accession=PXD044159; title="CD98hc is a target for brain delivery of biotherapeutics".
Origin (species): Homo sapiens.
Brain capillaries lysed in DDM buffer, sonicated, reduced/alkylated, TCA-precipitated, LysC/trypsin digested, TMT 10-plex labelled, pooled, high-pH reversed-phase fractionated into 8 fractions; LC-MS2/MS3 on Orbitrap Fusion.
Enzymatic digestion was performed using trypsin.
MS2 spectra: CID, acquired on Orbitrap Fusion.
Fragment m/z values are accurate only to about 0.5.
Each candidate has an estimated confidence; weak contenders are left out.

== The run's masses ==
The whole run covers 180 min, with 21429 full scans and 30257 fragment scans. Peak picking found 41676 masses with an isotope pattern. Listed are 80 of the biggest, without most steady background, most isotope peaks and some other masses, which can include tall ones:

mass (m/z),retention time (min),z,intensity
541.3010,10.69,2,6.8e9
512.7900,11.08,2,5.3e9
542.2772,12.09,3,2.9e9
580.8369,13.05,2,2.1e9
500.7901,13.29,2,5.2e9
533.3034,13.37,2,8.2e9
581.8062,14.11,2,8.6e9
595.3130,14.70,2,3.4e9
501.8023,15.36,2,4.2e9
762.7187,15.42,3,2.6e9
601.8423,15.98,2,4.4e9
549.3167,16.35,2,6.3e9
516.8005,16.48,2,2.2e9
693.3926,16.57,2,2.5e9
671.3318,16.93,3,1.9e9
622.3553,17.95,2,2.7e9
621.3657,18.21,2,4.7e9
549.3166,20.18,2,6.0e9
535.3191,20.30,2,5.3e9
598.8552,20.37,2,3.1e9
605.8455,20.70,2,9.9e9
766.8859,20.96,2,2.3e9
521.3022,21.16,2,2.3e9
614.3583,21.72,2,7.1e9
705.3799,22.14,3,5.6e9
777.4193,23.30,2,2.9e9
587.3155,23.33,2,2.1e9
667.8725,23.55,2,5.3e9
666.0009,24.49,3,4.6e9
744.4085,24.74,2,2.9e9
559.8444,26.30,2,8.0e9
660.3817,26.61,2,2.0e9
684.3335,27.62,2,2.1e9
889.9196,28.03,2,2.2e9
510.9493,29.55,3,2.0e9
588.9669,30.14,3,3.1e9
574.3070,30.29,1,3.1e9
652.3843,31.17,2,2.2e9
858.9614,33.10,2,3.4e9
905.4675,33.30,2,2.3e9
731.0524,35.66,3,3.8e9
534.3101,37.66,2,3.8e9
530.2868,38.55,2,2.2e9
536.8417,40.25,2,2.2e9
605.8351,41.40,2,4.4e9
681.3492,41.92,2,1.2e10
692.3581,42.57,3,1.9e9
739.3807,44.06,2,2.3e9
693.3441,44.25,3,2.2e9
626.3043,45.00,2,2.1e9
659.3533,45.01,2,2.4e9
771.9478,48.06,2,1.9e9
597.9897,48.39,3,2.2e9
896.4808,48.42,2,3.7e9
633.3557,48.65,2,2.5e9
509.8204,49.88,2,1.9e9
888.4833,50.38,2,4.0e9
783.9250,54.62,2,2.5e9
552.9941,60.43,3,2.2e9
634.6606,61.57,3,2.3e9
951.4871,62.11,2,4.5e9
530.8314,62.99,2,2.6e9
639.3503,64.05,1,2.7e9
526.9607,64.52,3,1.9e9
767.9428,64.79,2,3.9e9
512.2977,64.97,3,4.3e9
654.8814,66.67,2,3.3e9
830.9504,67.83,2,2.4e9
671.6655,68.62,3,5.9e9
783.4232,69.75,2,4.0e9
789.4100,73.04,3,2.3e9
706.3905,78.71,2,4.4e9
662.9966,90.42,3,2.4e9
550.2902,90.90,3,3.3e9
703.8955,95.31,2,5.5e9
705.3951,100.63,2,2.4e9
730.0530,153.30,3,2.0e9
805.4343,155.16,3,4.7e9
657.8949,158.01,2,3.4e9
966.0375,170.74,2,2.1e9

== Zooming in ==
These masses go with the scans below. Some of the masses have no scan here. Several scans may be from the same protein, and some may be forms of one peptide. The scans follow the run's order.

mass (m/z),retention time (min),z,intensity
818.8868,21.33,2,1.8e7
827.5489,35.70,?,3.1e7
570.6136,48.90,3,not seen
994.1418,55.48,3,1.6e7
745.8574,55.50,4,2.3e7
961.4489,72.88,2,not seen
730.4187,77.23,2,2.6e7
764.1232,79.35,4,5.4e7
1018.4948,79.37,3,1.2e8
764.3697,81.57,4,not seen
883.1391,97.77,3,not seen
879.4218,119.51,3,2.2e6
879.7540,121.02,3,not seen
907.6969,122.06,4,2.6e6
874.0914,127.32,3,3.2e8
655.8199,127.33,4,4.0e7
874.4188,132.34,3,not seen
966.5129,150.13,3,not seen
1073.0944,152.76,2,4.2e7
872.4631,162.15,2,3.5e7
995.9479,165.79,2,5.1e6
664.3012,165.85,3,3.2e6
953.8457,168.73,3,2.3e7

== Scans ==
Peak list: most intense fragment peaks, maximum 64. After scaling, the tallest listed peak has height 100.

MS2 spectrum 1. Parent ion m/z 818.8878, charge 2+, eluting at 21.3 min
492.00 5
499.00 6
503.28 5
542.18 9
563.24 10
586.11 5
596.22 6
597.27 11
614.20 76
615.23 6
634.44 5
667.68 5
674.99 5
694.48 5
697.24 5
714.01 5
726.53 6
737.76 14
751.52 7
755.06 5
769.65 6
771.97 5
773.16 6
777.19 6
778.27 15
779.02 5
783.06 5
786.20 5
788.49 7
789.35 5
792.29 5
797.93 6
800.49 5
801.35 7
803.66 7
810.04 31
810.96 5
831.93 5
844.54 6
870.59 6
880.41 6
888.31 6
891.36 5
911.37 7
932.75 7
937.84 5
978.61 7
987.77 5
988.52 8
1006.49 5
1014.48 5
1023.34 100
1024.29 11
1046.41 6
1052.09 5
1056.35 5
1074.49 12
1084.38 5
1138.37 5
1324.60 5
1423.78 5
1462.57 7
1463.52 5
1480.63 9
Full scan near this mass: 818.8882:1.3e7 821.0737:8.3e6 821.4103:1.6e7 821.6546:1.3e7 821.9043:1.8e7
Ion assignments: y5 at 563.24 | y8 at 1023.34 | y9 at 1138.37 | y11 at 1324.60 | y13 at 1480.63 | b6 at 614.20 | b8 at 911.37 | b9 at 1074.49 | b6-18 at 596.22 | b6-17 at 597.27 | b9-18 at 1056.35 | a9 at 1046.41 | parent-18^2 at 810.04 | b6+i at 615.23 | y8+i at 1024.29
Call: RGVVSDHC[Carbamidomethyl]YPFSGR
Chance of being right: 0.99

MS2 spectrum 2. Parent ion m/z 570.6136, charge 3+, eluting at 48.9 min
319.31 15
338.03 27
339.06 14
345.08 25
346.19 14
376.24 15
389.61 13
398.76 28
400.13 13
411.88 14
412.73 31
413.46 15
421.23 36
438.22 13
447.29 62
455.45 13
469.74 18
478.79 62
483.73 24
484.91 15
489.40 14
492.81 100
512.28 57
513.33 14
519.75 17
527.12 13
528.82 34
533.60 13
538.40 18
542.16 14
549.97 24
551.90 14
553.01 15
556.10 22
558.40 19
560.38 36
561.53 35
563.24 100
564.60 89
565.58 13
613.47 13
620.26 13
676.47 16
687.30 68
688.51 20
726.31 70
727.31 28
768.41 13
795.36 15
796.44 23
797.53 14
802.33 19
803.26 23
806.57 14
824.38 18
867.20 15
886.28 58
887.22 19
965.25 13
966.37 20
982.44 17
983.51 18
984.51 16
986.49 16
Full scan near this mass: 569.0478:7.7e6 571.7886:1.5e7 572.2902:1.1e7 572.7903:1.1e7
Ion assignments: y3 at 319.31 | y5 at 563.24 | y6 at 726.31 | y7 at 886.28 | y8^2 at 512.28 | y10^2 at 613.47 | b5 at 687.30 | b6 at 824.38 | b6^2 at 412.73 | b7^2 at 492.81 | b12^2 at 768.41 | parent-18^3 at 564.60 | y6+i at 727.31 | y7+i at 887.22
Call: [TMT6plex]-GVVSDHC[Carbamidomethyl]YPFSGR
Chance of being right: 0.99

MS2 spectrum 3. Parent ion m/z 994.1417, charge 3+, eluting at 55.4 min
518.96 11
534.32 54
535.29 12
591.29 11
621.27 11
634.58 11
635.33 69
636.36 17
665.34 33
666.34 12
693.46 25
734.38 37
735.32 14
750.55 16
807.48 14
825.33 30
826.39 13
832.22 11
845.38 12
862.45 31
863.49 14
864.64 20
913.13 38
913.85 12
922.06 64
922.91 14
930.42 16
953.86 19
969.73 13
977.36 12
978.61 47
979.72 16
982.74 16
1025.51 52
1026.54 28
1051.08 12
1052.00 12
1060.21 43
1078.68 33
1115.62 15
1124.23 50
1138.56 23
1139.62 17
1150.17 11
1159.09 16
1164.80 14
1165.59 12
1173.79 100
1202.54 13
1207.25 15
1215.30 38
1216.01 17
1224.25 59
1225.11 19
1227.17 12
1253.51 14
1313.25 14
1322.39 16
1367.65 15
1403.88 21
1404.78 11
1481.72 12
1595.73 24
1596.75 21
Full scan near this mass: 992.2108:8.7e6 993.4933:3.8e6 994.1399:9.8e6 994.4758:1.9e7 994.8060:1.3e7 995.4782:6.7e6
Ion assignments: y4 at 534.32 | y5 at 635.33 | y6 at 734.38 | y7 at 862.45 | y8 at 1025.51 | y9 at 1138.56 | y11 at 1367.65 | y12 at 1481.72 | y13 at 1595.73 | y18^2 at 1078.68 | y20^2 at 1227.17 | b6 at 665.34 | b7 at 825.33 | b9^2 at 518.96 | b12^2 at 693.46 | b13^2 at 750.55 | b14^2 at 807.48 | b15^2 at 864.64 | b16^2 at 922.06 | b17^2 at 978.61 | b18^2 at 1060.21 | b19^2 at 1124.23 | b20^2 at 1173.79 | b21^2 at 1224.25 | b23^2 at 1322.39 | y7-17 at 845.38 | b18-18^2 at 1051.08 | y10 or y21-18^2 at 1253.51 | y22^2 or b23-18^2 at 1313.25 | b24^2 or y24-18^2 at 1403.88 | y4+i at 535.29 | y5+i at 636.36 | b6+i at 666.34 | y6+i at 735.32 | b7+i at 826.39 | y7+i at 863.49 | y8+i at 1026.54 | y9+i at 1139.62 | y13+i at 1596.75
Call: RQATAHC[Carbamidomethyl]PNSYVNNNDIYQVTPVYR
Chance of being right: 0.99

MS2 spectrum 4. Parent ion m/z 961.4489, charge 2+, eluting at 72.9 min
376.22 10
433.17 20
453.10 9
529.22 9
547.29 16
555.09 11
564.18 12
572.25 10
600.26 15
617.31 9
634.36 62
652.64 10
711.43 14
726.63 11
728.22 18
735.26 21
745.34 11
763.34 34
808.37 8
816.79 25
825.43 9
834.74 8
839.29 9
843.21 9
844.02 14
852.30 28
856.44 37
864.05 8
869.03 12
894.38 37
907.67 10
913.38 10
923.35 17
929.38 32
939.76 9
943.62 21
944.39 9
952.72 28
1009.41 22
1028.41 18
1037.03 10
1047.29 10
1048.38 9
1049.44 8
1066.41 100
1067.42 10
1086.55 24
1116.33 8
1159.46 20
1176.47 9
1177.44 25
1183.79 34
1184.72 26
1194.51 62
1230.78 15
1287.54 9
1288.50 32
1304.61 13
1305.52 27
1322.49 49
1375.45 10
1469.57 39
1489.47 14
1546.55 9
Ion assignments: y1 at 376.22 | y2 at 433.17 | y3 at 547.29 | y4 at 634.36 | y5 at 763.34 | y6 at 894.38 | y7 at 1009.41 | y8 at 1066.41 | y9 at 1194.51 | y10 at 1322.49 | y11 at 1469.57 | y11^2 at 735.26 | y12^2 at 816.79 | y13^2 at 852.30 | b4 at 453.10 | b5 at 600.26 | b6 at 728.22 | b7 at 856.44 | b8 at 913.38 | b9 at 1028.41 | b10 at 1159.46 | b11 at 1288.50 | b12 at 1375.45 | b13 at 1489.47 | b14 at 1546.55 | y3-18 at 529.22 | y4-17 at 617.31 | y5-18 at 745.34 | y9-18 at 1176.47 | y9-17 at 1177.44 | y10-17 at 1305.52 | b7-17 at 839.29 | a5 at 572.25 | y8+i at 1067.42
Call: FAAYFQQGDMESNGK[TMT6plex]
Chance of being right: 0.99

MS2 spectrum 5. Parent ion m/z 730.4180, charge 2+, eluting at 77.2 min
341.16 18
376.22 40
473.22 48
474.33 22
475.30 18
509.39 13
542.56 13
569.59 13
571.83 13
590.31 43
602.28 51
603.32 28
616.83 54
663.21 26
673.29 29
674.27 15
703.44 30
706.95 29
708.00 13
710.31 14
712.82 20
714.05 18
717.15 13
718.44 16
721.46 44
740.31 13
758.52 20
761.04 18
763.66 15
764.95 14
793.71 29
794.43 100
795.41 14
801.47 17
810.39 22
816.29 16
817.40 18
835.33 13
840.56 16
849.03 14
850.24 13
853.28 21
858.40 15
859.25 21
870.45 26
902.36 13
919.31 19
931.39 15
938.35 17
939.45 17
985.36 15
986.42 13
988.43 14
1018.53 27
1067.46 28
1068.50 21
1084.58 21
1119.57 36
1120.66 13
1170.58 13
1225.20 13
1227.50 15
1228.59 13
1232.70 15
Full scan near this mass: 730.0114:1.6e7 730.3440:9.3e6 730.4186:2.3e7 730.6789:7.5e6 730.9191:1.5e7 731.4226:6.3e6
Ion assignments: y1 at 376.22 | y2 at 475.30 | y3 at 590.31 | y4 at 703.44 | y5 at 817.40 | y6 at 931.39 | y7 at 1018.53 | y8 at 1119.57 | y9 at 1232.70 | y9^2 at 616.83 | b3 at 341.16 | b8 at 870.45 | b10 at 1084.58 | b7-17 at 740.31 | b10-17 at 1067.46 | parent-18^2 at 721.46 | b10-17+i at 1068.50 | y8+i at 1120.66
Call: NILTSNNIDVK[TMT6plex]
Chance of being right: 0.99

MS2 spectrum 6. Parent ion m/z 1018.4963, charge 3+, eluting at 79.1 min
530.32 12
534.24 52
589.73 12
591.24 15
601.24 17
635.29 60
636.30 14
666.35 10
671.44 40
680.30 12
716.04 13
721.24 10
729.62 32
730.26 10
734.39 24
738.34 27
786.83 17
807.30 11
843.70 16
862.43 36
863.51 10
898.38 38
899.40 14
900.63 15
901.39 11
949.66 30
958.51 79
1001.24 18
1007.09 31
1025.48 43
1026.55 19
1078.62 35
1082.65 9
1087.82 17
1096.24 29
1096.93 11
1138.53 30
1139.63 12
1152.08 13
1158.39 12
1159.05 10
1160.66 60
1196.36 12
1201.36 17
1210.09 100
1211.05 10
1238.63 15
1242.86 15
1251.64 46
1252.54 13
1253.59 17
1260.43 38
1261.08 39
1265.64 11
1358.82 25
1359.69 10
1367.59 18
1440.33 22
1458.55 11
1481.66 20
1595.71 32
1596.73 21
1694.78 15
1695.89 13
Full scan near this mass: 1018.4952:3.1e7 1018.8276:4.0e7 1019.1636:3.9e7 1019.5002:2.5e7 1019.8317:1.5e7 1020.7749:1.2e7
Against scan 3, this peptide measures about 73.06 Da heavier. The peaks in common include scan 3's y6, y7, y8, y9, y11, y12, y13 and y18^2. Shifted by that mass, divided by the ion's charge: that scan's b6 to 738.34 (b5 here), b7 to 898.38 (b6 here), b12^2 to 730.26 (b11^2 here), b13^2 to 786.83 (b12^2 here), b14^2 to 843.70 (b13^2 here).
Ion assignments: y4 at 534.24 | y5 at 635.29 | y6 at 734.39 | y7 at 862.43 | y8 at 1025.48 | y9 at 1138.53 | y10 at 1253.59 | y11 at 1367.59 | y12 at 1481.66 | y13 at 1595.71 | y14 at 1694.78 | y18^2 at 1078.62 | y19^2 at 1158.39 | b3 at 530.32 | b4 at 601.24 | b5 at 738.34 | b6 at 898.38 | b9 at 1196.36 | b10^2 at 680.30 | b11 at 1458.55 | b11^2 at 730.26 | b12^2 at 786.83 | b13^2 at 843.70 | b15^2 at 958.51 | b17^2 at 1096.93 | b18^2 at 1160.66 | b19^2 at 1210.09 | b20^2 at 1261.08 | b22^2 at 1358.82 | b23^2 at 1440.33 | b20-18^2 at 1251.64 | y5+i at 636.30 | y7+i at 863.51 | b6+i at 899.40 | y8+i at 1026.55 | y9+i at 1139.63 | y13+i at 1596.73 | y14+i at 1695.89
Call: [TMT6plex]-QATAHC[Carbamidomethyl]PNSYVNNNDIYQVTPVYR
Chance of being right: 0.99

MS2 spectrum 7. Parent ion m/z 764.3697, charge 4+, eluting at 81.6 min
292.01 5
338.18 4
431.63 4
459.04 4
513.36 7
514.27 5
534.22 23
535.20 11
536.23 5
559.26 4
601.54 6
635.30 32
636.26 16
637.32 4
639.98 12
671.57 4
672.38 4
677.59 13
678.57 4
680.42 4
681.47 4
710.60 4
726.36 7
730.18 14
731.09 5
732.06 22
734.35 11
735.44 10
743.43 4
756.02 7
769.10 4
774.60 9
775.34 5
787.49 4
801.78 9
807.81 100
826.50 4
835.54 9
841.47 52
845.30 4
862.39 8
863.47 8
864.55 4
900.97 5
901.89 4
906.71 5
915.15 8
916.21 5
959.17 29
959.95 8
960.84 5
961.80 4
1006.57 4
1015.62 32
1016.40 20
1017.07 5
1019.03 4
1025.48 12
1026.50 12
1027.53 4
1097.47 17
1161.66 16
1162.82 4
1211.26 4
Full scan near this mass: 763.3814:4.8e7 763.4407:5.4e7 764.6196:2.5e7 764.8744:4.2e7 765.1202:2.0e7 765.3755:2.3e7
Ion assignments: y2 at 338.18 | y4 at 534.22 | y5 at 635.30 | y6 at 734.35 | y7 at 862.39 | y8 at 1025.48 | b11^2 at 730.18 | b12^2 at 787.49 | b15^2 at 959.17 | b16^2 at 1015.62 | b17^2 at 1097.47 | b13-18^2 at 835.54 | y4+i at 535.20 | y5+i at 636.26
Call: [TMT6plex]-QATAHC[Carbamidomethyl]PNSYVN[Deamidated]NNDIYQVTPVYR
Chance of being right: 0.30
Other candidates: [TMT6plex]-QATAHC[Carbamidomethyl]PN[Deamidated]SYVNNNDIYQVTPVYR [0.25]; [TMT6plex]-Q[Deamidated]ATAHC[Carbamidomethyl]PNSYVNNNDIYQVTPVYR [0.20]; [TMT6plex]-QATAHC[Carbamidomethyl]PNSYVNNN[Deamidated]DIYQVTPVYR [0.10]

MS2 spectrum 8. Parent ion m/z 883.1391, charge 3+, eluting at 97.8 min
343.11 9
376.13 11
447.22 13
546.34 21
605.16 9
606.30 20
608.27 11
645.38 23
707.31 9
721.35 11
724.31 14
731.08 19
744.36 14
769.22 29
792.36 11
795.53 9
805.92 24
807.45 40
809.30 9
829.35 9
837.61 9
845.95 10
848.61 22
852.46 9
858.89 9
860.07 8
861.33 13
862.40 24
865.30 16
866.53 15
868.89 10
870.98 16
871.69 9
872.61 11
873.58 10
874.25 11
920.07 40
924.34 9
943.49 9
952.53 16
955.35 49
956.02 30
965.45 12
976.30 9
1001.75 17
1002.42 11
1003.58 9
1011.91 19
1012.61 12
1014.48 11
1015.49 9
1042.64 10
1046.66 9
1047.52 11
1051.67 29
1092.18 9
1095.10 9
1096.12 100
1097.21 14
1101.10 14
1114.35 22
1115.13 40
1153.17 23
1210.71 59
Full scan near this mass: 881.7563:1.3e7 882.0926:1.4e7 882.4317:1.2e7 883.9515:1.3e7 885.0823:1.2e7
Ion assignments: y1 at 376.13 | y2 at 447.22 | y3 at 546.34 | y4 at 645.38 | y5 at 744.36 | y6 at 872.61 | y12^2 at 805.92 | y13^2 at 862.40 | y14^2 at 920.07 | y15^2 at 955.35 | y17^2 at 1047.52 | y18^2 at 1096.12 | y19^2 at 1153.17 | y20^2 at 1210.71 | y20^3 at 807.45 | b3 at 343.11 | b8 at 809.30 | b9 at 924.34 | b17^2 at 952.53 | b19^2 at 1051.67 | b20^2 at 1101.10 | b7-17 at 721.35 | b8-17 at 792.36
Call: NIDNPALADIYTEHAHQVVVAK[TMT6plex]
Chance of being right: 0.99

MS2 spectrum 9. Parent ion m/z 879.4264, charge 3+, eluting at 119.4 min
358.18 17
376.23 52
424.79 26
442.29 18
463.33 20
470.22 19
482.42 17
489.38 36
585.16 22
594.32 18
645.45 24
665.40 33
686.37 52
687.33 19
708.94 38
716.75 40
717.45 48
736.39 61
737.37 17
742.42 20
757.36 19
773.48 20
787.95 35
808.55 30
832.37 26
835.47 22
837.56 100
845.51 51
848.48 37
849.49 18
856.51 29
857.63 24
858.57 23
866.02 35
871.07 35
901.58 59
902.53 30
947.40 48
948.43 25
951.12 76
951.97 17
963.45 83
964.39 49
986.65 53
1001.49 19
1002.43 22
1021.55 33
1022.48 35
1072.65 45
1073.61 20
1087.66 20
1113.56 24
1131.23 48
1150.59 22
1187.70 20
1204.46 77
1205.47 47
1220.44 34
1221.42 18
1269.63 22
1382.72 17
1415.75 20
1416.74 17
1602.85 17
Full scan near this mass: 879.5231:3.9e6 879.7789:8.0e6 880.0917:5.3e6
Ion assignments: y1 at 376.23 | y2 at 489.38 | y5 at 848.48 | y5^2 at 424.79 | y6 at 963.45 | y6^2 at 482.42 | y10^2 at 716.75 | y12^2 at 845.51 | b1 at 358.18 | b4 at 832.37 | b5 at 947.40 | b7 at 1204.46 | b10^2 at 787.95 | b11^2 at 837.56 | b16^2 at 1131.23 | y5+i at 849.49 | b5+i at 948.43 | y6+i at 964.39 | b7+i at 1205.47
Call: [TMT6plex]-QWQC[Carbamidomethyl]DQEPC[Carbamidomethyl]LVDPDM[Oxidation]IK[TMT6plex]
Chance of being right: 0.99

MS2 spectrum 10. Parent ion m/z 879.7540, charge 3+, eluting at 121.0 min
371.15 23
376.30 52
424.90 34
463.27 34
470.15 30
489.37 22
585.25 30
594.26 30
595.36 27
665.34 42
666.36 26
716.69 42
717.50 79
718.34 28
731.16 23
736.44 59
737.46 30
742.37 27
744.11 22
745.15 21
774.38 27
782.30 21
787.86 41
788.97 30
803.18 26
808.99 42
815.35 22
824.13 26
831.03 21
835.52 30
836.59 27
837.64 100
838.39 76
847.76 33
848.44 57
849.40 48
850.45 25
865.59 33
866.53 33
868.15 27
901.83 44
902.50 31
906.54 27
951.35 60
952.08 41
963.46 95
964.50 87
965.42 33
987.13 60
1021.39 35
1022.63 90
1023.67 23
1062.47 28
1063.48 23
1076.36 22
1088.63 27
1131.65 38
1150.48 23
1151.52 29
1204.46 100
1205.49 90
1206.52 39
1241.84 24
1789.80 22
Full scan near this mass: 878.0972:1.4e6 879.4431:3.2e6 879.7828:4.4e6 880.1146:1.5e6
Ion assignments: y1 at 376.30 | y2 at 489.37 | y5 at 848.44 | y5^2 at 424.90 | y6 at 963.46 | y7 at 1062.47 | y10^2 at 716.69 | b6 at 1076.36 | b11^2 at 837.64 | b12 at 1789.80 | b13^2 at 952.08 | b16^2 at 1131.65 | b4-18 at 815.35 | y7+i at 1063.48
Call: [TMT6plex]-Q[Deamidated]WQC[Carbamidomethyl]DQEPC[Carbamidomethyl]LVDP[Oxidation]DMIK[TMT6plex]
Chance of being right: 0.30
Other candidates: [TMT6plex]-QWQC[Carbamidomethyl]DQEPC[Carbamidomethyl]LVDPDM[Oxidation]IK[TMT6plex] with an M+1 precursor [0.25]; [TMT6plex]-Q[Deamidated]WQC[Carbamidomethyl]DQEPC[Carbamidomethyl]LVDPDM[Oxidation]IK[TMT6plex] [0.20]; [TMT6plex]-QWQC[Carbamidomethyl]DQ[Deamidated]EPC[Carbamidomethyl]LVDPDM[Oxidation]IK[TMT6plex] [0.15]

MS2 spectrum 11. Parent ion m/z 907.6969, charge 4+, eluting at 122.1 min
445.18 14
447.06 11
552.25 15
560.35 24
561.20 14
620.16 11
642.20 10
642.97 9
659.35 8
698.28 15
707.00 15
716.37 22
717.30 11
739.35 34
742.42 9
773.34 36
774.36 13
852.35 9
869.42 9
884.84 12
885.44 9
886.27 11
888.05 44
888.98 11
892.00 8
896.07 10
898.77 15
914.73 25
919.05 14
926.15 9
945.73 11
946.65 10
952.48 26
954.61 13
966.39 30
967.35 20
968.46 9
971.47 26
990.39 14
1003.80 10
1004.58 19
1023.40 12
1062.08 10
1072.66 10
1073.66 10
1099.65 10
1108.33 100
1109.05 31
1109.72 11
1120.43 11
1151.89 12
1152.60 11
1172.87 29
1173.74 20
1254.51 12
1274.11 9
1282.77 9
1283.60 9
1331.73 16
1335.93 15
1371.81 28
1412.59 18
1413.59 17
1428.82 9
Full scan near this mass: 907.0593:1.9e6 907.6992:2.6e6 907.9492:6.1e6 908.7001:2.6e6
Ion assignments: y4 at 445.18 | y5 at 560.35 | y6 at 659.35 | y7 at 716.37 | y8 at 773.34 | y16^2 at 742.42 | y19^2 at 896.07 | y20^2 at 945.73 | y23^2 at 1108.33 | y23^3 at 739.35 | y24^2 at 1172.87 | y26^2 at 1282.77 | y27^3 at 888.05 | b5 at 852.35 | b6 at 966.39 | b8 at 1120.43 | b9 at 1283.60 | b10 at 1412.59 | b17^2 at 1072.66 | b23^2 at 1335.93 | y7-18 at 698.28 | y22^3 or b10^2 at 707.00 | y9-17 or b13^2 at 869.42 | y25^2 or y13-18 at 1254.51 | y7+i at 717.30 | y8+i at 774.36 | b6+i at 967.35 | b10+i at 1413.59
Call: [TMT6plex]-C[Carbamidomethyl]FSIDNPGYEPEVVAVHPGGDTVAIGGVDGNVR with an M+1 precursor
Chance of being right: 0.80

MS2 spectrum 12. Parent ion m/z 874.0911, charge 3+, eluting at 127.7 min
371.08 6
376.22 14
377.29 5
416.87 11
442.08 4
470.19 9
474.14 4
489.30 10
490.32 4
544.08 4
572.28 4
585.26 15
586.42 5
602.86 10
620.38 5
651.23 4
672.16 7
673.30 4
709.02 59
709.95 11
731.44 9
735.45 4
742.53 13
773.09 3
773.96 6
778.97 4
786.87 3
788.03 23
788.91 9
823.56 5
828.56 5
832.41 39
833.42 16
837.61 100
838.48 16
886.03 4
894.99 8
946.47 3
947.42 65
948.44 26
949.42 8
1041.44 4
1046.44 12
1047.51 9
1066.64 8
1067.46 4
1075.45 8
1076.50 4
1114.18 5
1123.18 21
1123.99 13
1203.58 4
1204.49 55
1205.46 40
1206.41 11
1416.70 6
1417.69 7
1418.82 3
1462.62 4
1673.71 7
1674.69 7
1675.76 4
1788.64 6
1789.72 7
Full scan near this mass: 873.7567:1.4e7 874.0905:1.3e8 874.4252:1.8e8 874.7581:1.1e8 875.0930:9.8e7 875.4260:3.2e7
Compared with scan 9, the neutral mass is about 16.01 Da lighter. Recurring here: that scan's b7, b10^2, y1 and y2. Shifted by that mass, divided by the ion's charge: scan 9's y5 to 832.41, y10^2 to 709.02.
Ion assignments: y1 at 376.22 | y2 at 489.30 | y3 at 620.38 | y4 at 735.45 | y5 at 832.41 | y7 at 1046.44 | y10 at 1416.70 | y10^2 at 709.02 | b6 at 1075.45 | b7 at 1204.49 | b7^2 at 602.86 | b9^2 at 731.44 | b10^2 at 788.03 | b12 at 1788.64 | b15^2 at 1066.64 | b10-18^2 at 778.97 | y5^2 or b4^2 at 416.87 | y12^2 or b11^2 at 837.61 | b12^2 or y13^2 at 894.99 | y6 or b5 at 947.42 | b16^2 or y16-18^2 at 1123.18 | y1+i at 377.29 | y2+i at 490.32 | y5+i at 833.42 | y7+i at 1047.51 | b6+i at 1076.50 | b7+i at 1205.46 | b12+i at 1789.72
Call: [TMT6plex]-QWQC[Carbamidomethyl]DQEPC[Carbamidomethyl]LVDPDMIK[TMT6plex]
Chance of being right: 0.99

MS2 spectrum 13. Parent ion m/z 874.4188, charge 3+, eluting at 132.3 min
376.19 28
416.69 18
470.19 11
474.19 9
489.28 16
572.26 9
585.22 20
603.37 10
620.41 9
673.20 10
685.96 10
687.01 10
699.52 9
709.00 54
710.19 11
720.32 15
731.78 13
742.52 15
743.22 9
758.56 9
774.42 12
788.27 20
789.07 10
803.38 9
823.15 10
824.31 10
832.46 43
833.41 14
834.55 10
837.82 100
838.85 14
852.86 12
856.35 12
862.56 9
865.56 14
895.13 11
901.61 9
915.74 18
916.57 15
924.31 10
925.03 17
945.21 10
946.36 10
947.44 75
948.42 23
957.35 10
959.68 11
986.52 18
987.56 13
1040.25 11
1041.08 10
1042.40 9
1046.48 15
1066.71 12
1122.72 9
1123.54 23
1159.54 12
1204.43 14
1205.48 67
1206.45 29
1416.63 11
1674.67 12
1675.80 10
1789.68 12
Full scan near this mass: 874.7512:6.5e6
Compared with scan 12, this peptide measures about 0.98 Da heavier. Shared peaks include scan 12's b10^2, y1, y2, y3, y5, y7, y10 and y10^2.
Ion assignments: y1 at 376.19 | y2 at 489.28 | y3 at 620.41 | y5 at 832.46 | y5^2 at 416.69 | y6 at 947.44 | y6^2 at 474.19 | y7 at 1046.48 | y8 at 1159.54 | y10 at 1416.63 | y10^2 at 709.00 | y13^2 at 895.13 | b3 at 673.20 | b7 at 1205.48 | b9^2 at 731.78 | b10^2 at 788.27 | b11 at 1674.67 | b12 at 1789.68 | y3-17 or b7^2 at 603.37 | b11^2 or y12^2 at 837.82 | b7+i at 1206.45 | b11+i at 1675.80
Call: [TMT6plex]-Q[Deamidated]WQC[Carbamidomethyl]DQEPC[Carbamidomethyl]LVDPDMIK[TMT6plex]
Chance of being right: 0.70
Other candidates: [TMT6plex]-QWQ[Deamidated]C[Carbamidomethyl]DQEPC[Carbamidomethyl]LVDPDMIK[TMT6plex] [0.25]

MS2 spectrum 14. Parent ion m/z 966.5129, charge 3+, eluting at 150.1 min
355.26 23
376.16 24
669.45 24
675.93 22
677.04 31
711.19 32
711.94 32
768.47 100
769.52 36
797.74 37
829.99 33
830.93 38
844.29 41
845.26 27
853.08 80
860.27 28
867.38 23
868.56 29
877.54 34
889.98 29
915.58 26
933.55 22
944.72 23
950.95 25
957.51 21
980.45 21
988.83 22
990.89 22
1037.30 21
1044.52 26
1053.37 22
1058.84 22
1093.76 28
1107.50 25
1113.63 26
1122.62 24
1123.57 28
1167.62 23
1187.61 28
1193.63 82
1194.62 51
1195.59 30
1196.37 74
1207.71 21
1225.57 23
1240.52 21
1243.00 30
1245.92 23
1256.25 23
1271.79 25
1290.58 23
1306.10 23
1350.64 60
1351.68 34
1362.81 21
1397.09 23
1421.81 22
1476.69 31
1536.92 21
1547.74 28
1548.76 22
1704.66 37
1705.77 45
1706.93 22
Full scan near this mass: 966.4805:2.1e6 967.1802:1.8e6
Ion assignments: y7 at 867.38 | y12 at 1350.64 | y12^2 at 675.93 | y13 at 1421.81 | y13^2 at 711.19 | y16 at 1704.66 | y16^2 at 853.08 | y25^2 at 1243.00 | b5 at 669.45 | b6 at 768.47 | b8 at 980.45 | b10 at 1122.62 | b11 at 1193.63 | b14 at 1476.69 | b15 at 1547.74 | b25^2 at 1306.10 | b6+i at 769.52 | b11+i at 1194.62 | y12+i at 1351.68 | b15+i at 1548.76 | y16+i at 1705.77
Call: [TMT6plex]-ALPSAVPDAAAPADAPSGLEAELEHLR
Chance of being right: 0.90

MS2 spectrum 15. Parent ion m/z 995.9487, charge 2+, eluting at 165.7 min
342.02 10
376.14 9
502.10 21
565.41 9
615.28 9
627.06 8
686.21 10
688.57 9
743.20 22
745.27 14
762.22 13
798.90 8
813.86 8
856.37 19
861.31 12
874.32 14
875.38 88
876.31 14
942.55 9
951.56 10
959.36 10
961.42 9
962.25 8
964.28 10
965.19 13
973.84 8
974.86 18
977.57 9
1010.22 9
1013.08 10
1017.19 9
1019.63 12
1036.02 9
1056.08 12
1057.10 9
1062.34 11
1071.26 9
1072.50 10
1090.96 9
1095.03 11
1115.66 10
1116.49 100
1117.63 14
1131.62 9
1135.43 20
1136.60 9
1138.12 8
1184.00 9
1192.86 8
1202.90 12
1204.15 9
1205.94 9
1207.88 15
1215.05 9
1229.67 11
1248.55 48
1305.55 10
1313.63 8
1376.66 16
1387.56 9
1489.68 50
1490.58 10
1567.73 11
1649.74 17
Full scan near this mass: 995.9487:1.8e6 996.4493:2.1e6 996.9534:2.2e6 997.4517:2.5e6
Ion assignments: y2 at 342.02 | y3 at 502.10 | y4 at 615.28 | y5 at 686.21 | y6 at 743.20 | y7 at 856.37 | y9 at 1116.49 | y10 at 1229.67 | b5 at 762.22 | b6 at 875.38 | b8 at 1135.43 | b9 at 1248.55 | b10 at 1305.55 | b11 at 1376.66 | b12 at 1489.68 | b13 at 1649.74 | b6+i at 876.31 | y9+i at 1117.63 | b8+i at 1136.60 | b12+i at 1490.58
Call: [TMT6plex]-ADDC[Carbamidomethyl]ALPYLGAIC[Carbamidomethyl]YC[Carbamidomethyl]
Chance of being right: 0.99

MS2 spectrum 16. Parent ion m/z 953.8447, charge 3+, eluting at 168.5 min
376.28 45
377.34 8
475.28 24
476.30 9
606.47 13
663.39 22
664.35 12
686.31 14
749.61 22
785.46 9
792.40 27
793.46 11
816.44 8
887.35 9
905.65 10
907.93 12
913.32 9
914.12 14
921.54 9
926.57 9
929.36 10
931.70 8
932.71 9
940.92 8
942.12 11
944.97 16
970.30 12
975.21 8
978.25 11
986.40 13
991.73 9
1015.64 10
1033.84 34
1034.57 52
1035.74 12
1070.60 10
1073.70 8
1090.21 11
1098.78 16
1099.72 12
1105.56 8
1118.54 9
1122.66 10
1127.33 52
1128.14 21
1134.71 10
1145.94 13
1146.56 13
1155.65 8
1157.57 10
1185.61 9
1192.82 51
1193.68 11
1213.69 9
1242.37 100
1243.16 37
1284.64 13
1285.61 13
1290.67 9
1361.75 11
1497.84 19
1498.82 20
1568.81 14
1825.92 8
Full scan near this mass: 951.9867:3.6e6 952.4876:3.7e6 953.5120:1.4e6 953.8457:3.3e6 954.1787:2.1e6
Ion assignments: y1 at 376.28 | y2 at 475.28 | y3 at 606.47 | y4 at 663.39 | y5 at 792.40 | y6 at 905.65 | y9 at 1290.67 | y10 at 1361.75 | b4 at 686.31 | b8 at 1070.60 | b9 at 1185.61 | b10 at 1284.64 | b12 at 1497.84 | b12^2 at 749.61 | b13 at 1568.81 | b15 at 1825.92 | b15^2 at 913.32 | b17^2 at 1033.84 | b18^2 at 1098.78 | b19^2 at 1127.33 | b20^2 at 1192.82 | b21^2 at 1242.37 | y7-18 at 1015.64 | a9 at 1157.57 | y1+i at 377.34 | y2+i at 476.30 | y4+i at 664.35 | y5+i at 793.46 | b10+i at 1285.61 | b12+i at 1498.82
Call: [TMT6plex]-ITLEGPTEDVNVAQEQIEGMVK[TMT6plex] with an M+1 precursor
Chance of being right: 0.70
Other candidates: [TMT6plex]-ITLEGPTEDVN[Deamidated]VAQEQIEGMVK[TMT6plex] [0.20]

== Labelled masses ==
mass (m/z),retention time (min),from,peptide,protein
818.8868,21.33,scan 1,RGVVSDHC[Carbamidomethyl]YPFSGR,TINAGL1
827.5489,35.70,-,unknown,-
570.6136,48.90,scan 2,[TMT6plex]-GVVSDHC[Carbamidomethyl]YPFSGR,TINAGL1
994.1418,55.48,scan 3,RQATAHC[Carbamidomethyl]PNSYVNNNDIYQVTPVYR,TINAGL1
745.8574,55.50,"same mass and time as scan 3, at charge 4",RQATAHC[Carbamidomethyl]PNSYVNNNDIYQVTPVYR,TINAGL1
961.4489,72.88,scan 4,FAAYFQQGDMESNGK[TMT6plex],GPI
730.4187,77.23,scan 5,NILTSNNIDVK[TMT6plex],APOD
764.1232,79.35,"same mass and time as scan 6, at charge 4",[TMT6plex]-QATAHC[Carbamidomethyl]PNSYVNNNDIYQVTPVYR,TINAGL1
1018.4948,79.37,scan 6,[TMT6plex]-QATAHC[Carbamidomethyl]PNSYVNNNDIYQVTPVYR,TINAGL1
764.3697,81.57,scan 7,[TMT6plex]-QATAHC[Carbamidomethyl]PNSYVN[Deamidated]NNDIYQVTPVYR (only a guess),"TINAGL1, if the peptide is right"
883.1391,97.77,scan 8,NIDNPALADIYTEHAHQVVVAK[TMT6plex],WDR1
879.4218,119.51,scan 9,[TMT6plex]-QWQC[Carbamidomethyl]DQEPC[Carbamidomethyl]LVDPDM[Oxidation]IK[TMT6plex],TINAGL1
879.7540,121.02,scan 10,[TMT6plex]-Q[Deamidated]WQC[Carbamidomethyl]DQEPC[Carbamidomethyl]LVDP[Oxidation]DMIK[TMT6plex] (modification uncertain),TINAGL1
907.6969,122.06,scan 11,[TMT6plex]-C[Carbamidomethyl]FSIDNPGYEPEVVAVHPGGDTVAIGGVDGNVR with an M+1 precursor (uncertain),"WDR1, if the peptide is right"
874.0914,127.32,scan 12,[TMT6plex]-QWQC[Carbamidomethyl]DQEPC[Carbamidomethyl]LVDPDMIK[TMT6plex],TINAGL1
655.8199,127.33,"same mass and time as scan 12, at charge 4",[TMT6plex]-QWQC[Carbamidomethyl]DQEPC[Carbamidomethyl]LVDPDMIK[TMT6plex],TINAGL1
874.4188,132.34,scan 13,[TMT6plex]-Q[Deamidated]WQC[Carbamidomethyl]DQEPC[Carbamidomethyl]LVDPDMIK[TMT6plex] (site uncertain),TINAGL1
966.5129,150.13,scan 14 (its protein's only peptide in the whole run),[TMT6plex]-ALPSAVPDAAAPADAPSGLEAELEHLR,SKI (rests on one peptide)
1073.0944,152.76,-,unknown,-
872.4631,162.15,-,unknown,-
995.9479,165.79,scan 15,[TMT6plex]-ADDC[Carbamidomethyl]ALPYLGAIC[Carbamidomethyl]YC[Carbamidomethyl],TINAGL1
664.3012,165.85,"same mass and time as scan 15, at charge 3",[TMT6plex]-ADDC[Carbamidomethyl]ALPYLGAIC[Carbamidomethyl]YC[Carbamidomethyl],TINAGL1
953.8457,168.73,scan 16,[TMT6plex]-ITLEGPTEDVNVAQEQIEGMVK[TMT6plex] with an M+1 precursor (uncertain),HDLBP

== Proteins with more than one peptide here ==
- Scans 1, 2, 3, 6, 9, 10, 12, 13 and 15: 6 peptides of Tubulointerstitial nephritis antigen-like (TINAGL1, Q9GZM7). These scans cover residues 59-73, 132-148, 285-298 and 321-345 of its 467 residues. Scan 7 may belong here too.